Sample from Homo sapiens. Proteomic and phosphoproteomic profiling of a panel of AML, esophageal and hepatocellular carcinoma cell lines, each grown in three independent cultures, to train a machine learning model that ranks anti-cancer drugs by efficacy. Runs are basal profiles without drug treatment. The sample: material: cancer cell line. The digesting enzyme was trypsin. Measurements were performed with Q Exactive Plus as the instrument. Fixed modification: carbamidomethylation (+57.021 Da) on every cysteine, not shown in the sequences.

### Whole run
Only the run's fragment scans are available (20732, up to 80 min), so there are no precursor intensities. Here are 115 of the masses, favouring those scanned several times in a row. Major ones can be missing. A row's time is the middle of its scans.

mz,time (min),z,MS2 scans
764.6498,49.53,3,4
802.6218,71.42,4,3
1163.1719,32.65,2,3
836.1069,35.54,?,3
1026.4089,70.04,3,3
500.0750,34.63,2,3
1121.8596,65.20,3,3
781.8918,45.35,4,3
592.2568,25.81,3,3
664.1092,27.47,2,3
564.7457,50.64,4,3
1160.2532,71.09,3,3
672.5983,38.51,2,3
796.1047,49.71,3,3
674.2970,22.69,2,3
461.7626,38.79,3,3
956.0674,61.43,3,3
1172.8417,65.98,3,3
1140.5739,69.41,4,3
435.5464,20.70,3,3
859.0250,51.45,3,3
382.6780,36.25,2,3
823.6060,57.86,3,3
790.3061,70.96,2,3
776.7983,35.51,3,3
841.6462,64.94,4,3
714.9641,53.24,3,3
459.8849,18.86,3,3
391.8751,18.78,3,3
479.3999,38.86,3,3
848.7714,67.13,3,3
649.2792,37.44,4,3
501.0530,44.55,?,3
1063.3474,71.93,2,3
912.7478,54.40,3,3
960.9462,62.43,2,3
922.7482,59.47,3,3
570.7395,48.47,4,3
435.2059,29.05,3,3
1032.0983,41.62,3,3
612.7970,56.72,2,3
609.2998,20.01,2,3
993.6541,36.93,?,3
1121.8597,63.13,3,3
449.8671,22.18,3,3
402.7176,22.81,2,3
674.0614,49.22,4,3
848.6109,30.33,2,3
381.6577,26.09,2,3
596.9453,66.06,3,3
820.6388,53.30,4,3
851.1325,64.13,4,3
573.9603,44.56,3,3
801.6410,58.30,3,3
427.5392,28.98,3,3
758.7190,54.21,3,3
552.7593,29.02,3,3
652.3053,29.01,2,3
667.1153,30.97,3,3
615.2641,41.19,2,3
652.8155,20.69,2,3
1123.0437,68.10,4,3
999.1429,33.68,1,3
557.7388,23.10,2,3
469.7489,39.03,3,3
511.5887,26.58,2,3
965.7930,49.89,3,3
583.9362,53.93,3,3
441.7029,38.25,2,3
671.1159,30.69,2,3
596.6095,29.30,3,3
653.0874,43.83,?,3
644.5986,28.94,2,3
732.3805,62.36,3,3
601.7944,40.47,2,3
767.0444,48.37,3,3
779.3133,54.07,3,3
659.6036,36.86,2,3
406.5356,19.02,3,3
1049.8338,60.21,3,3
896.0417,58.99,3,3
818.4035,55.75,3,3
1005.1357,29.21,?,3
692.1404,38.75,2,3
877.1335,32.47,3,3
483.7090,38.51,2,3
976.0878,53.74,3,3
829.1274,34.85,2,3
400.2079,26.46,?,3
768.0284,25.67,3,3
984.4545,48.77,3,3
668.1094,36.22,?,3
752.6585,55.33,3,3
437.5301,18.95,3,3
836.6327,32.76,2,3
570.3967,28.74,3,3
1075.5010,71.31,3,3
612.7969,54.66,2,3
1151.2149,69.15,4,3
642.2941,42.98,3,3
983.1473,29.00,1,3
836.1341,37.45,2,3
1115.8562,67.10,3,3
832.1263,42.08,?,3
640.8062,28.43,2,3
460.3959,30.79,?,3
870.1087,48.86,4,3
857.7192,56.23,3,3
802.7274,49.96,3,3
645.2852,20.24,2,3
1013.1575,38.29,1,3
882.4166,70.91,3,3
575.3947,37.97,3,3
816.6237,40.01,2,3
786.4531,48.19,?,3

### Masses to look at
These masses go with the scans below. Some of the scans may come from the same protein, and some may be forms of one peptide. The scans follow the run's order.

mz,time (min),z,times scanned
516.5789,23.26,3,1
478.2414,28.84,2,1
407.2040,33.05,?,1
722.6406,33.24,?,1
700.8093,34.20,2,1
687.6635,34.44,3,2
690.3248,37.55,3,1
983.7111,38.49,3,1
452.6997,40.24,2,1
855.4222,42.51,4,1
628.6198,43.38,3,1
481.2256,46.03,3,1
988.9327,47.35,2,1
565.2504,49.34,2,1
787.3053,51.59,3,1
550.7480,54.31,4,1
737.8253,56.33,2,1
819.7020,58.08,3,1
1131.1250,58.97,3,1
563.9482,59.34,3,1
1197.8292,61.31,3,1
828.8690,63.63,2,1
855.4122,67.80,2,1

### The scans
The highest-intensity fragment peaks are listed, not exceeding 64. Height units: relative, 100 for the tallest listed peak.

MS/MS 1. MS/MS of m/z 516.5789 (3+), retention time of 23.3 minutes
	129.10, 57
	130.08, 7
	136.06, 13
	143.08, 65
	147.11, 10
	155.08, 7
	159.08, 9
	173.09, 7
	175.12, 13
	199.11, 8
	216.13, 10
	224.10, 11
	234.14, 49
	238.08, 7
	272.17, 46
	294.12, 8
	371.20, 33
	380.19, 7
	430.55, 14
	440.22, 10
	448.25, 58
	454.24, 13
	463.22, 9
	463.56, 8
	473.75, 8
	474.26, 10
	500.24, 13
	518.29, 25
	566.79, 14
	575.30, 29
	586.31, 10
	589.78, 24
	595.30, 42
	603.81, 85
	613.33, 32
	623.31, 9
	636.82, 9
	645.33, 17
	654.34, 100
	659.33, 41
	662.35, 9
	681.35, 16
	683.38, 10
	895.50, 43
Interpreted peaks:
  654.34 y13-H3PO4(2+)
  603.81 y12-H3PO4(2+)
  143.08 b2
  448.25 y8(2+)
  129.10 y1-H2O
  234.14 y2
  895.50 y8
  371.20 y3
  613.33 y5
  575.30 y11-H3PO4(2+)
  500.24 y4
  216.13 a3
  147.11 y1
  159.08 internal TG
  173.09 internal AT
  380.19 internal LEH
  155.08 internal PG
Peptide: AATGNAS[Phospho]PGKLEHSK (0.99)
Source protein: Lysine-specific histone demethylase 2 (KDM1B, Q8NB78)

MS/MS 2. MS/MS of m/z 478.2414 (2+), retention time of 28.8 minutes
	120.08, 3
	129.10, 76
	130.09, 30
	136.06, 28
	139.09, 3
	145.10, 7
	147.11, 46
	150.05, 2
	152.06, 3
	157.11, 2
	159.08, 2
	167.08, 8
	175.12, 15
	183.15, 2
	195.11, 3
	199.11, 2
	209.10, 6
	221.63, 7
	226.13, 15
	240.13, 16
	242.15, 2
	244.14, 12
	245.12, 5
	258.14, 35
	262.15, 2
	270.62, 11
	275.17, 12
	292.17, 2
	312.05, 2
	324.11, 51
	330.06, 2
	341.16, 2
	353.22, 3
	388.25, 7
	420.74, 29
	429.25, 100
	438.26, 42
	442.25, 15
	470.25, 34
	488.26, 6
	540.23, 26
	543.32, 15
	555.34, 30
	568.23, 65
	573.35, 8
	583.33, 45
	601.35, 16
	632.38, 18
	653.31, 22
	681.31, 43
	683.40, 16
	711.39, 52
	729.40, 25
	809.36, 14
Interpreted peaks:
  429.25 parent-H3PO4(2+)
  129.10 y1-H2O
  568.23 b4
  711.39 b6-H3PO4
  324.11 b2
  147.11 y1
  583.33 b5-H3PO4
  681.31 b5
  258.14 y2-NH3
  470.25 b4-H3PO4
  130.09 y1-NH3
  540.23 a4
  653.31 a5
  632.38 y5
  226.13 b2-H3PO4
  809.36 b6
  275.17 y2
  388.25 y3
  120.08 F immonium
  242.15 internal LQ
  341.16 b5(2+)
  292.17 b5-H3PO4(2+)
Peptide: RS[Phospho]PFLQK (0.95)
Source protein: Drebrin-like protein (DBNL, Q9UJU6)

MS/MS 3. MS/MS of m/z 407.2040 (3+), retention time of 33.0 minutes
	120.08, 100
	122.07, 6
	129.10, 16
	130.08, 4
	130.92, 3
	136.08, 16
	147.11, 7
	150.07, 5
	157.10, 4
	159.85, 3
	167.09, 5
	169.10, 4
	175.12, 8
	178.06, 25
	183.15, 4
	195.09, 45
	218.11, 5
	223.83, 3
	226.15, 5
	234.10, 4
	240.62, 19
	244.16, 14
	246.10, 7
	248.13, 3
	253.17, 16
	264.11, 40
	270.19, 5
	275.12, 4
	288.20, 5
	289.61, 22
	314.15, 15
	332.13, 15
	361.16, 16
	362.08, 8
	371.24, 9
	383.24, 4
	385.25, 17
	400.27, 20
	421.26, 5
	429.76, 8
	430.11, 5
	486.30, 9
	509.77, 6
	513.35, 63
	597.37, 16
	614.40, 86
Interpreted peaks:
  120.08 F immonium
  614.40 y5
  513.35 y4
  195.09 b2
  264.11 b3-H3PO4
  400.27 y3
  361.16 b4-H3PO4
  129.10 y1-H2O
  597.37 y5-NH3
  244.16 y2
  371.24 internal TLR
  429.76 y7(2+)
  362.08 b3
  147.11 y1
  226.15 y2-H2O
  167.09 a2
  270.19 internal LR
  130.08 y1-NH3
  383.24 y3-NH3
Peptide: GHS[Phospho]PFTLRPK (0.99)
Source protein: Ankyrin repeat domain-containing protein SOWAHC (SOWAHC, Q53LP3)

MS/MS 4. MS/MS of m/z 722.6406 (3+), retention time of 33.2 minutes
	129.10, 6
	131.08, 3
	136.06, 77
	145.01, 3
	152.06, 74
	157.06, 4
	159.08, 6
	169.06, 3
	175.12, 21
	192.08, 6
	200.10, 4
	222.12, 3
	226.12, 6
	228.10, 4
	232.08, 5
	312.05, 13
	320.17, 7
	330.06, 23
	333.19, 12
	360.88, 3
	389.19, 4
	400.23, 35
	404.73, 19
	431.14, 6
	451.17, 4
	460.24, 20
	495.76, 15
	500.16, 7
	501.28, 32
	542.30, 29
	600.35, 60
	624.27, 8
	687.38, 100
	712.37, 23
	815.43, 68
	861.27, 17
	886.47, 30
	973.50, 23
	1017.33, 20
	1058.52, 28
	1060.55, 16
Interpreted peaks:
  687.38 y7
  815.43 y8
  600.35 y6
  886.47 y9
  973.50 y10
  175.12 y1
  1017.33 b9-H2O
  861.27 b7
  1060.55 y11
  333.19 y3
  320.17 b2
  431.14 b7(2+)
  159.08 internal SA
  200.10 internal AQ
  389.19 b3-H3PO4
  131.08 internal SA-CO
Peptide: RYS[Phospho]GDSDSSASSAQSGPLGTR (0.65) / RYSGDS[Phospho]DSSASSAQSGPLGTR (0.30)
Too few site-determining ions to place the modification firmly.
Source protein: GAS2-like protein 1 (GAS2L1, Q99501)

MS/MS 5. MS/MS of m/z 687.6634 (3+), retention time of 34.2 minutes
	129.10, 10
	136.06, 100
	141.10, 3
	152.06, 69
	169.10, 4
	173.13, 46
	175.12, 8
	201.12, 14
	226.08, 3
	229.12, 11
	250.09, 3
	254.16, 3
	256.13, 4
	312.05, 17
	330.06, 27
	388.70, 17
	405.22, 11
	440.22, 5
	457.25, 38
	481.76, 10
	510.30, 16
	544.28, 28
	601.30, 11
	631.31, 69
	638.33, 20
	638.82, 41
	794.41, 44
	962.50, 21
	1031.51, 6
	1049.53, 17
Interpreted peaks:
  631.31 y6
  794.41 b8
  457.25 y4
  544.28 y5
  962.50 b10
  388.70 b8-H2O(2+)
  1049.53 b11
  481.76 b10(2+)
  175.12 y1
  1031.51 b11-H2O
  440.22 y4-NH3
  256.13 internal GPT
  254.16 b2
Peptide: RPPGPTTSPASTS[Phospho]LSSPGQR (0.75) / RPPGPTTSPAST[Phospho]SLSSPGQR (0.15)
Too few site-determining ions to place the modification firmly.
Source protein: 1-phosphatidylinositol 4,5-bisphosphate phosphodiesterase beta-3 (PLCB3, Q01970)

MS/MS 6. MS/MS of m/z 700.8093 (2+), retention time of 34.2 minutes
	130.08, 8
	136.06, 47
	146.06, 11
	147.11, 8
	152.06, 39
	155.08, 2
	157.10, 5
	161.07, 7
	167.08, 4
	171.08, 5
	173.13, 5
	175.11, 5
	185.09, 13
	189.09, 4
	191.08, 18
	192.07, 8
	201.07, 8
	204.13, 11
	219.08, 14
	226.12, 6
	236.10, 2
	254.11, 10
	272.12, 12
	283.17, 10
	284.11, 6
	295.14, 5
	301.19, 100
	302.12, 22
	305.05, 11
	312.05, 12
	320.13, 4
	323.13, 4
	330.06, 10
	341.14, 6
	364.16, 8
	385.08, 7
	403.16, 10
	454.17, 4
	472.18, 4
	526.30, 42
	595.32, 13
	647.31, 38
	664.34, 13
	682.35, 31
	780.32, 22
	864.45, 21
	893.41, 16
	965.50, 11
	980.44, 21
Interpreted peaks:
  301.19 y3
  526.30 y5
  682.35 y7-H3PO4
  780.32 y7
  302.12 b3-H2O
  980.44 y9
  191.08 a2
  893.41 y8
  219.08 b2
  595.32 y6-H3PO4
  204.13 y2
  403.16 b4-H2O
  283.17 y3-H2O
  201.07 b2-H2O
  147.11 y1
  130.08 y1-NH3
  226.12 internal PQ
  171.08 internal ST-H2O
  189.09 internal ST
  320.13 b3
  155.08 internal PG
Peptide: MSTTSISS[Phospho]PQPGK (0.95)
Source protein: Drebrin-like protein (DBNL, Q9UJU6)

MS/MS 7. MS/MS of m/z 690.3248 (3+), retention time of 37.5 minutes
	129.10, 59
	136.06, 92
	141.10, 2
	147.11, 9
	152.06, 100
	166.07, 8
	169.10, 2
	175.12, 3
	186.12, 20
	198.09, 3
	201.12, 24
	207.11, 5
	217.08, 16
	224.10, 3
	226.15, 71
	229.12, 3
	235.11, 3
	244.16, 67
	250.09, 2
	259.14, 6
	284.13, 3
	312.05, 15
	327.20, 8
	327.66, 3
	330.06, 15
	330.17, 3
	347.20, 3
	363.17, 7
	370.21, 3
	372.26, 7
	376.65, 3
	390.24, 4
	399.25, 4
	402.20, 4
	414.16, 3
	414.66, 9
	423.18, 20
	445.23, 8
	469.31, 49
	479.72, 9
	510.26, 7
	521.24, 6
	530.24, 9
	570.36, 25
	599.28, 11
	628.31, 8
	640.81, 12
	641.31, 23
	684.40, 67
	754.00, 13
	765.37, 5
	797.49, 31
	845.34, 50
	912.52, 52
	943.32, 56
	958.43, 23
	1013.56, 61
Interpreted peaks:
  226.15 y2-H2O
  684.40 y6
  244.16 y2
  1013.56 y9
  129.10 y1-H2O
  943.32 b8
  912.52 y8
  845.34 b8-H3PO4
  469.31 y4
  797.49 y7
  570.36 y5
  201.12 internal DI-CO
  958.43 b9-H3PO4
  423.18 b8-H3PO4(2+)
  186.12 b2
  217.08 internal SE
  599.28 b6-H3PO4
  479.72 b9-H3PO4(2+)
  530.24 b10-H3PO4(2+)
  147.11 y1
  327.20 internal TPK
  372.26 y3
  402.20 b4
  390.24 y7-H2O(2+)
  399.25 y7(2+)
  229.12 internal DI
  330.17 internal DIT
  169.10 b2-NH3
Peptide: GKSES[Phospho]QMDITDINTPKPK (0.80) / GKS[Phospho]ESQMDITDINTPKPK (0.20)
Too few site-determining ions to place the modification firmly.
Source protein: Neprilysin (MME, P08473)

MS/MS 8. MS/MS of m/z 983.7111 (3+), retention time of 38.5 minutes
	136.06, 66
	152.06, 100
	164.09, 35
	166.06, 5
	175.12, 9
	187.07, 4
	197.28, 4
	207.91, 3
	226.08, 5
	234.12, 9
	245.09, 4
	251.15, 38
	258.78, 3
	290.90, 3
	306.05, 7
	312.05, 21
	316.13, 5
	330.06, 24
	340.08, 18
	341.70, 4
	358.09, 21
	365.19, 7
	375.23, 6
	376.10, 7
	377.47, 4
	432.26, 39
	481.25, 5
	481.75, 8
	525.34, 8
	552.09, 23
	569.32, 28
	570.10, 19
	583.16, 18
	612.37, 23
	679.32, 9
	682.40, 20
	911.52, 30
Interpreted peaks: none
Peptide: unidentified

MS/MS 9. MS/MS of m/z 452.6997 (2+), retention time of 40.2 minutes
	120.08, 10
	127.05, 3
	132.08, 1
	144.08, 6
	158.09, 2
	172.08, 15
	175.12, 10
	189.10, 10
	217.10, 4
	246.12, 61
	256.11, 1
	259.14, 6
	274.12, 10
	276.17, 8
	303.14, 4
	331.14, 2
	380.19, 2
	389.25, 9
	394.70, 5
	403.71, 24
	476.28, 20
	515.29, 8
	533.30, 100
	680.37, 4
Interpreted peaks:
  533.30 y5
  403.71 parent-H3PO4(2+)
  476.28 y4
  274.12 b3-H3PO4
  120.08 F immonium
  175.12 y1
  389.25 y3
  515.29 y5-H2O
  276.17 y2
  259.14 y2-NH3
  680.37 y6
  127.05 b2-H3PO4
  158.09 y1-NH3
  331.14 b4-H3PO4
Peptide: GS[Phospho]FGSITR (0.99)
Source protein: Filamin-C (FLNC, Q14315)

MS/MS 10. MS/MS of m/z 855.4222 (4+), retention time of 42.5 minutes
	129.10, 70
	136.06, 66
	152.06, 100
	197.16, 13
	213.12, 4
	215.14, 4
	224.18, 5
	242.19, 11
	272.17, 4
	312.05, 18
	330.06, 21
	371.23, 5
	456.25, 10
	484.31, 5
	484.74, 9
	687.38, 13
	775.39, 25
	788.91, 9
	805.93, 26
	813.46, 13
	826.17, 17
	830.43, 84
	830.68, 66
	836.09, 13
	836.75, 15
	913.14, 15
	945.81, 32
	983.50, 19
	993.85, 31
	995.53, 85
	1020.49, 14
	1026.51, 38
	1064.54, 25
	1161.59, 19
Interpreted peaks:
  995.53 y9
  830.43 parent-H3PO4(4+)
  830.68 parent-H3PO4(4+)+i
  1064.54 y10-H3PO4
  1161.59 y11-H3PO4
  813.46 b7
  242.19 b2
  456.25 y4
  484.31 b4
  371.23 b3
  224.18 b2-H2O
  272.17 y2
Peptide: KIEITVEPSQRPGTAINRS[Phospho]PS[Phospho]PISNQPSPR at M+2 (0.50) / KIEITVEPS[Phospho]QRPGTAINRSPS[Phospho]PISNQPSPR at M+2 (0.20) / KIEITVEPSQRPGT[Phospho]AINRSPS[Phospho]PISNQPSPR at M+2 (0.05)
Too few site-determining ions to place the modification firmly.
Source protein: TGF-beta-activated kinase 1 and MAP3K7-binding protein 3 (TAB3, Q8N5C8), if the peptide is right

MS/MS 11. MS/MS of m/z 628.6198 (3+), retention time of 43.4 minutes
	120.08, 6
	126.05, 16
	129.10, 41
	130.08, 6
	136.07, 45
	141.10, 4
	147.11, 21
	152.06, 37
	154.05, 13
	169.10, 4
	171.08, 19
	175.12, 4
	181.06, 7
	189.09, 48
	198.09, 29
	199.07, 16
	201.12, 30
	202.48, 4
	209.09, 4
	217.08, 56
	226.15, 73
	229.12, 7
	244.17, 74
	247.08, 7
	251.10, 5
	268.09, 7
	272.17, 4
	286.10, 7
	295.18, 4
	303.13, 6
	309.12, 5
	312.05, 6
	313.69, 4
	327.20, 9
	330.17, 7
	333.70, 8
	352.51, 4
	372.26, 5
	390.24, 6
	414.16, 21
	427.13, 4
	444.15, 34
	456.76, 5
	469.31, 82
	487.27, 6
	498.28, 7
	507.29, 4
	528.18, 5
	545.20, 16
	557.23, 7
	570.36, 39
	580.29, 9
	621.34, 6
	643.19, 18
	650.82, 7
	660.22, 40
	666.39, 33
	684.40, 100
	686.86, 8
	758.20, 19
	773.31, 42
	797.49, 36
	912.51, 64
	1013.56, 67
Interpreted peaks:
  684.40 y6
  469.31 y4
  244.17 y2
  226.15 y2-H2O
  1013.56 y9
  912.51 y8
  217.08 b2
  189.09 a2
  773.31 b7-H3PO4
  129.10 y1-H2O
  660.22 b6-H3PO4
  570.36 y5
  797.49 y7
  666.39 y6-H2O
  201.12 internal DI-CO
  147.11 y1
  414.16 b4-H3PO4
  758.20 b6
  545.20 b5-H3PO4
  199.07 b2-H2O
  327.20 internal TPK
  333.70 y6-H2O(2+)
  686.86 y12(2+)
  330.17 internal DIT
  247.08 internal MD
  286.10 b3-H3PO4
  229.12 internal DI
  498.28 y9-H2O(2+)
  621.34 y11(2+)
  390.24 y7-H2O(2+)
  456.76 y8(2+)
  372.26 y3
  507.29 y9(2+)
Peptide: SES[Phospho]QMDITDINTPKPK (0.65) / S[Phospho]ESQMDITDINTPKPK (0.30)
Too few site-determining ions to place the modification firmly.
Source protein: Neprilysin (MME, P08473)

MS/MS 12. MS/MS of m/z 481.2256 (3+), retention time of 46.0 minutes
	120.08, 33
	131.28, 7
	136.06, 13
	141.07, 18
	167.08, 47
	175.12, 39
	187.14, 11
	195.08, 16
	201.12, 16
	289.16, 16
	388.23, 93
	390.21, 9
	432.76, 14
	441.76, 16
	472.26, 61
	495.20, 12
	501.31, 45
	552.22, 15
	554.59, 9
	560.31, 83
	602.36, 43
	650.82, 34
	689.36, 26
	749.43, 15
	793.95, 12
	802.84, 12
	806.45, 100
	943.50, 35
Interpreted peaks:
  806.45 y7
  388.23 y3
  472.26 y8(2+)
  501.31 y4
  602.36 y5
  175.12 y1
  943.50 y8
  120.08 F immonium
  141.07 b2-H3PO4
  289.16 y2
  749.43 y6
Peptide: AS[Phospho]PYHGFTIVNR (0.98)
Source protein: mRNA-decapping enzyme 1A (DCP1A, Q9NPI6)

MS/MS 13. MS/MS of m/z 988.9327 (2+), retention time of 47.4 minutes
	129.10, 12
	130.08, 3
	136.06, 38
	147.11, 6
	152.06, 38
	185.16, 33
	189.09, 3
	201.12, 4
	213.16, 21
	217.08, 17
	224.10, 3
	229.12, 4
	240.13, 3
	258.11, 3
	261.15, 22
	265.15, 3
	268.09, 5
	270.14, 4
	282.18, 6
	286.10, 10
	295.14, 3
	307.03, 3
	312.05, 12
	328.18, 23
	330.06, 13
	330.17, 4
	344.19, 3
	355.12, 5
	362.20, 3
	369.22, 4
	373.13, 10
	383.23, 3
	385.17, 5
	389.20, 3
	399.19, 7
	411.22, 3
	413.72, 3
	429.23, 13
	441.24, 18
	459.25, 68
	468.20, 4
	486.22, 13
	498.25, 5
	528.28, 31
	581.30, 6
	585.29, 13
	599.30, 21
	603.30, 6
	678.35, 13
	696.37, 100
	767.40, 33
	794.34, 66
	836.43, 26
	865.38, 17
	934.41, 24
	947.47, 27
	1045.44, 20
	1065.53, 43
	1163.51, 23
Interpreted peaks:
  696.37 y7-H3PO4
  459.25 y4
  794.34 y7
  185.16 a2
  767.40 y8-H3PO4
  528.28 y5-H3PO4
  934.41 y9-H2O
  1163.51 y11-H3PO4
  328.18 b3
  261.15 y2
  213.16 b2
  441.24 y4-H2O
  217.08 internal DT
  865.38 y8
  429.23 b4
  585.29 b6-H2O
  129.10 y1-H2O
  603.30 b6
  147.11 y1
  498.25 b5-H2O
  229.12 internal LD
  201.12 internal SL
  330.17 internal LDT
  344.19 y3-H2O
  411.22 b4-H2O
  130.08 y1-NH3
  362.20 y3
  189.09 internal TS
  240.13 internal APA
Peptide: VLDTSSLT[Phospho]QSAPAS[Phospho]PTNK (0.75) / VLDTSSLTQS[Phospho]APAS[Phospho]PTNK (0.25)
Too few site-determining ions to place the modification firmly.
Source protein: Regulatory-associated protein of mTOR (RPTOR, Q8N122)

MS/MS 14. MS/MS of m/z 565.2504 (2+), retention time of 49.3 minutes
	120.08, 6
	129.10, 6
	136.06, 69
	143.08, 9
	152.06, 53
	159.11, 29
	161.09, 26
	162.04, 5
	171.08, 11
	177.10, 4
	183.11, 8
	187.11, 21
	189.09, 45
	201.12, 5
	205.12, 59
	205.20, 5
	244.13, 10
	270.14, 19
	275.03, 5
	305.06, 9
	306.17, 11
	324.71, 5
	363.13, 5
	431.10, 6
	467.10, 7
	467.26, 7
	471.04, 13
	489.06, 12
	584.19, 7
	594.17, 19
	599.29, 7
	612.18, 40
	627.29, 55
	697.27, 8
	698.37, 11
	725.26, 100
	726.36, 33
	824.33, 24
Interpreted peaks:
  725.26 b6
  205.12 y2
  627.29 b6-H3PO4
  189.09 internal TS
  612.18 b5
  726.36 b7-H3PO4
  161.09 internal TS-CO
  824.33 b7
  187.11 y2-H2O
  594.17 b5-H2O
  171.08 internal TS-H2O
  306.17 y3
  305.06 b2
  697.27 a6
  183.11 internal VT-H2O
  431.10 b4-H2O
  363.13 b6(2+)
  201.12 internal VT
Peptide: HS[Phospho]GSYLVTSV (0.95)
Source protein: Adenomatous polyposis coli protein (APC, P25054)

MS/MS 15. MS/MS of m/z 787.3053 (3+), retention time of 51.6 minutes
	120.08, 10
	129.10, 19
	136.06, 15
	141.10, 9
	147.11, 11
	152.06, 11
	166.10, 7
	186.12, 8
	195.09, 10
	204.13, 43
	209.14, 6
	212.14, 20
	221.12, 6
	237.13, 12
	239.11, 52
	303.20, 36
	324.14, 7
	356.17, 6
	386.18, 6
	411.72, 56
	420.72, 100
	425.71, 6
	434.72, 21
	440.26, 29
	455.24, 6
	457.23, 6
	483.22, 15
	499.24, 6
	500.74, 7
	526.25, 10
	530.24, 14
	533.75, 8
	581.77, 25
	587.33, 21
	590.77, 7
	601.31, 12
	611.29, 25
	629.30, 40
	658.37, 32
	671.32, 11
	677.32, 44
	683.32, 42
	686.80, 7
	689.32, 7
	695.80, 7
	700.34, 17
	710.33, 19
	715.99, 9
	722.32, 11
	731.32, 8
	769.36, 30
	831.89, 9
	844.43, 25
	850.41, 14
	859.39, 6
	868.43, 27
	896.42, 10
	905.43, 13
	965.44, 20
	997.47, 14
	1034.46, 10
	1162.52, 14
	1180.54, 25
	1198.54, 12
Interpreted peaks:
  239.11 b2
  204.13 y2
  629.30 b6
  303.20 y3
  658.37 y6
  769.36 b8-H3PO4
  440.26 y4
  868.43 b9-H3PO4
  844.43 y8
  611.29 b6-H2O
  587.33 y5
  434.72 b9-H3PO4(2+)
  129.10 y1-H2O
  700.34 b7
  530.24 b5
  997.47 b10-H3PO4
  601.31 a6
  237.13 internal HV
  147.11 y1
  120.08 F immonium
  186.12 y2-H2O
  500.74 y10-H3PO4(2+)
  386.18 b3
  457.23 y9-H3PO4(2+)
  499.24 b10-H3PO4(2+)
  209.14 internal HV-CO
  455.24 internal AFHV
  356.17 internal AFH
Peptide: HTFSGVAS[Phospho]VES[Phospho]SS[Phospho]GEAFHVGK (0.65) / HTFSGVAS[Phospho]VES[Phospho]S[Phospho]SGEAFHVGK (0.20) / HTFSGVAS[Phospho]VESS[Phospho]S[Phospho]GEAFHVGK (0.10)
Too few site-determining ions to place the modification firmly.
Source protein: Alpha-2-HS-glycoprotein (AHSG, P12763, Bos taurus), a common contaminant

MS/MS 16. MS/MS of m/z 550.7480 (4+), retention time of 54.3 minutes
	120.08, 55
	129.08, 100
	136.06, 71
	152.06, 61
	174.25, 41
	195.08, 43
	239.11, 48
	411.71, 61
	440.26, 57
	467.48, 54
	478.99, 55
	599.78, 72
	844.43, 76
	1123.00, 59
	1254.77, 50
Interpreted peaks:
  844.43 y8
  440.26 y4
  120.08 F immonium
  239.11 b2
Peptide: HTFS[Phospho]GVASVESSSGEAFHVGK (0.40) / HTFSGVAS[Phospho]VESSSGEAFHVGK (0.15)
Too few site-determining ions to place the modification firmly.
Source protein: Alpha-2-HS-glycoprotein (AHSG, P12763, Bos taurus), a common contaminant, if the peptide is right

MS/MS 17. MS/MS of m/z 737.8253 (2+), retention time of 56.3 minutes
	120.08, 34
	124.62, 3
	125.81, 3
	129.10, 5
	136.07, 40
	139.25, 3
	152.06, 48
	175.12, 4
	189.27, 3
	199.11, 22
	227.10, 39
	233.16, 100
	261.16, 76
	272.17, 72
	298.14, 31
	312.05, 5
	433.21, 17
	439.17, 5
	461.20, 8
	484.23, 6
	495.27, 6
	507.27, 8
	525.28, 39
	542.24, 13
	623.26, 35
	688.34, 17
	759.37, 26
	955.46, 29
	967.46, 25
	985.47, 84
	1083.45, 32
Interpreted peaks:
  233.16 a2
  985.47 y9-H3PO4
  261.16 b2
  272.17 y2
  227.10 internal PE
  525.28 y5-H3PO4
  623.26 y5
  120.08 F immonium
  1083.45 y9
  298.14 internal PEA
  759.37 y7-H3PO4
  199.11 internal PE-CO
  688.34 y6-H3PO4
  542.24 y9(2+)
  461.20 internal PEAY
  439.17 y3
  175.12 y1
Peptide: FLMPEAYPSS[Phospho]PR (0.95)
Source protein: Signal-induced proliferation-associated 1-like protein 1 (SIPA1L1, O43166)

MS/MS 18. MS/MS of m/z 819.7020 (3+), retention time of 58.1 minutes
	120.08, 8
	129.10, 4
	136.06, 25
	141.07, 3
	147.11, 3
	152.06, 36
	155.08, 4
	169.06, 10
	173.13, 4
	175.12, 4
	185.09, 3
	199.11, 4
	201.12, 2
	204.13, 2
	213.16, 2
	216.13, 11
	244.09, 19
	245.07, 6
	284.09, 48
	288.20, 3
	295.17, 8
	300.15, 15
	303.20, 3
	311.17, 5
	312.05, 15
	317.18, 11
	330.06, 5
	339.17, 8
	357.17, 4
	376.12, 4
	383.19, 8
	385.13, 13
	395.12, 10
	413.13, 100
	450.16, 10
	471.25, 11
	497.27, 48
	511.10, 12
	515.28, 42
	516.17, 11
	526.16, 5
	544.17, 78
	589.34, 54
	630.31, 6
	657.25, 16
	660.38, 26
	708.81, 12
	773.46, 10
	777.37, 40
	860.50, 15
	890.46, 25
Interpreted peaks:
  589.34 y5
  660.38 y6
  244.09 b2
  860.50 y8
  773.46 y7
  295.17 y5(2+)
  339.17 b3-H2O
  120.08 F immonium
  175.12 y1
  357.17 b3
  288.20 y2
Peptide: ENIEGAQDATENSAS[Phospho]SLAPGFIR (0.65) / ENIEGAQDATENS[Phospho]ASSLAPGFIR (0.20)
Too few site-determining ions to place the modification firmly.
Source protein: Tyrosine-protein kinase ABL2 (ABL2, P42684)

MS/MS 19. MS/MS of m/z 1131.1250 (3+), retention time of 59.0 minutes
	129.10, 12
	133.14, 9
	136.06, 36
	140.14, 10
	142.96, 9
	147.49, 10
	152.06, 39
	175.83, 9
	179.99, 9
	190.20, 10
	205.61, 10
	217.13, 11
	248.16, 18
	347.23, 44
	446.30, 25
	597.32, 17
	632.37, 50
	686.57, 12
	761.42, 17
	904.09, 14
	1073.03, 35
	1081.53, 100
Interpreted peaks: none
Peptide: unknown

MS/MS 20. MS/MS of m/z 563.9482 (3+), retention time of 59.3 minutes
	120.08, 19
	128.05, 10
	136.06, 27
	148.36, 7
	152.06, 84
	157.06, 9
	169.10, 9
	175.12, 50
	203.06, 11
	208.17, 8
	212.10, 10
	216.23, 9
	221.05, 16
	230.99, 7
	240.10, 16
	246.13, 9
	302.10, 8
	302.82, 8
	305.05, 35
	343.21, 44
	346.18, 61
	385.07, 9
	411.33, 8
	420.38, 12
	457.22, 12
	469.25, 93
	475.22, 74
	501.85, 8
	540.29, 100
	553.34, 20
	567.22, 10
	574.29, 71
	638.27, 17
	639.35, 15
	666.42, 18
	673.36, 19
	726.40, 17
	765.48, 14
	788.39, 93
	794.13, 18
Interpreted peaks: none
Peptide: unidentified

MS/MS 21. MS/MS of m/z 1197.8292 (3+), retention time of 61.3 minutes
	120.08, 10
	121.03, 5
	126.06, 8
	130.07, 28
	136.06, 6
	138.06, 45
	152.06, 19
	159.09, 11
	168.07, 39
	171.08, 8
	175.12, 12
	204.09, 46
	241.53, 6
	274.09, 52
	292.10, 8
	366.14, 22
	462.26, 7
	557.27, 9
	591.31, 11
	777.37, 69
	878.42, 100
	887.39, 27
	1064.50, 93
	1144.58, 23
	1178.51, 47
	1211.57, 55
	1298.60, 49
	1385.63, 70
Interpreted peaks:
  878.42 y8
  1064.50 y9
  1385.63 y12
  777.37 y7
  1211.57 y10
  1298.60 y11
  1178.51 b11
  887.39 b8
  175.12 y1
  591.31 y5
  159.09 W immonium
  120.08 F immonium
  557.27 b5
  462.26 y4
Peptide: AREEASNESGFWS[Phospho]ADETSTASSFWTGEETSVR (0.30) / AREEASNESGFWSADETS[Phospho]TASSFWTGEETSVR (0.30) / AREEASNESGFWSADET[Phospho]STASSFWTGEETSVR (0.15) / AREEASNESGFWSADETST[Phospho]ASSFWTGEETSVR (0.10)
Too few site-determining ions to place the modification firmly.
Source protein: G-protein coupled receptor-associated sorting protein 2 (GPRASP2, Q96D09)

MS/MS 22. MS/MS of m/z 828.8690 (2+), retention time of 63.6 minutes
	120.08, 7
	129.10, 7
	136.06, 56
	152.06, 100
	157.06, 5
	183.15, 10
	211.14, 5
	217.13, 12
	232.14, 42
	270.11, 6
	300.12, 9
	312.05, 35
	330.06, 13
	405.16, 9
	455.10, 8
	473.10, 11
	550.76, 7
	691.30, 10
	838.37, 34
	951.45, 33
Interpreted peaks:
  232.14 y2
  838.37 y7
  951.45 y8
  691.30 y6
  405.16 internal PFC
  300.12 b3
  120.08 F immonium
Peptide: SDPFCVLFTENN[Deamidated]GR (0.90)
Source protein: Copine-2 (CPNE2, Q96FN4)

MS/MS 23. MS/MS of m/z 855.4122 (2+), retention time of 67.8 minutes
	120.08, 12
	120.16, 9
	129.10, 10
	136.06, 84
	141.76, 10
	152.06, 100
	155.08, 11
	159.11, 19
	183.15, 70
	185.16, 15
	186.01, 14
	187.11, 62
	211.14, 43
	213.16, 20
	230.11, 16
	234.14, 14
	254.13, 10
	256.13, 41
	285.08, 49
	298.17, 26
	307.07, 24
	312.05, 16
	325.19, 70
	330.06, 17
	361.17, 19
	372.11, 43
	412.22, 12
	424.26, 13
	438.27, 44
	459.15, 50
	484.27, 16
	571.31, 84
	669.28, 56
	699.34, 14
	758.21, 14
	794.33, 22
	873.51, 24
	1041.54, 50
Interpreted peaks:
  571.31 y6-H3PO4
  183.15 internal PL-CO
  325.19 internal PLN
  187.11 y2-H3PO4
  669.28 y6
  1041.54 b10
  459.15 y4
  285.08 y2
  438.27 internal LNPI
  372.11 y3
  211.14 internal PL
  298.17 internal SPL
  213.16 b2
  361.17 y4-H3PO4
  230.11 internal TQ
  484.27 internal PISSV
  185.16 a2
  186.01 y1
  699.34 b7-H2O
Peptide: VLTQMGSPLNPISSVS[Phospho] (0.90)
Source protein: Mothers against decapentaplegic homolog 5 (SMAD5, Q99717)

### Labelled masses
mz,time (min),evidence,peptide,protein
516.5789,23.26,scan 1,AATGNAS[Phospho]PGKLEHSK,KDM1B
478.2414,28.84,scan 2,RS[Phospho]PFLQK,DBNL
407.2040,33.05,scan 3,GHS[Phospho]PFTLRPK,SOWAHC
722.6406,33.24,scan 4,RYS[Phospho]GDSDSSASSAQSGPLGTR (site uncertain),GAS2L1
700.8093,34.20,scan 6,MSTTSISS[Phospho]PQPGK,DBNL
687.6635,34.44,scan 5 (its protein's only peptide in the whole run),RPPGPTTSPASTS[Phospho]LSSPGQR (site uncertain),PLCB3 (rests on one peptide)
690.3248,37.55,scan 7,GKSES[Phospho]QMDITDINTPKPK (site uncertain),MME
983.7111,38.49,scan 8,unassigned,-
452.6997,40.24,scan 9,GS[Phospho]FGSITR,FLNC
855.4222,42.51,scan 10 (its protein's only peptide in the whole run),KIEITVEPSQRPGTAINRS[Phospho]PS[Phospho]PISNQPSPR at M+2 (uncertain),"TAB3, if the peptide is right (rests on one peptide)"
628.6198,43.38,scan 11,SES[Phospho]QMDITDINTPKPK (site uncertain),MME
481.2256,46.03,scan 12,AS[Phospho]PYHGFTIVNR,DCP1A
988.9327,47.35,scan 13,VLDTSSLT[Phospho]QSAPAS[Phospho]PTNK (site uncertain),RPTOR
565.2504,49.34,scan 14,HS[Phospho]GSYLVTSV,APC
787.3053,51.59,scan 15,HTFSGVAS[Phospho]VES[Phospho]SS[Phospho]GEAFHVGK (site uncertain),"AHSG of Bos taurus, a contaminant"
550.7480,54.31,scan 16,HTFS[Phospho]GVASVESSSGEAFHVGK (only a guess),"AHSG of Bos taurus, a contaminant, if the peptide is right"
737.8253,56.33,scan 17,FLMPEAYPSS[Phospho]PR,SIPA1L1
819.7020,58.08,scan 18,ENIEGAQDATENSAS[Phospho]SLAPGFIR (site uncertain),ABL2
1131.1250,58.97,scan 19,unassigned,-
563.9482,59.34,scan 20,unassigned,-
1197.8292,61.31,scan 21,AREEASNESGFWS[Phospho]ADETSTASSFWTGEETSVR (site uncertain),GPRASP2
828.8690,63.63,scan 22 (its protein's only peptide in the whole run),SDPFCVLFTENN[Deamidated]GR,CPNE2 (rests on one peptide)
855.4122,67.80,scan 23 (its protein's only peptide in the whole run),VLTQMGSPLNPISSVS[Phospho],SMAD5 (rests on one peptide)

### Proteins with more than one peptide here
- Scans 2 and 6: 2 peptides of Drebrin-like protein (DBNL, Q9UJU6). These scans cover residues 268-280 and 282-288 of its 430 residues.
- Scans 7 and 11: 2 peptides of Neprilysin (MME, P08473). These scans cover residues 2-19 of its 750 residues.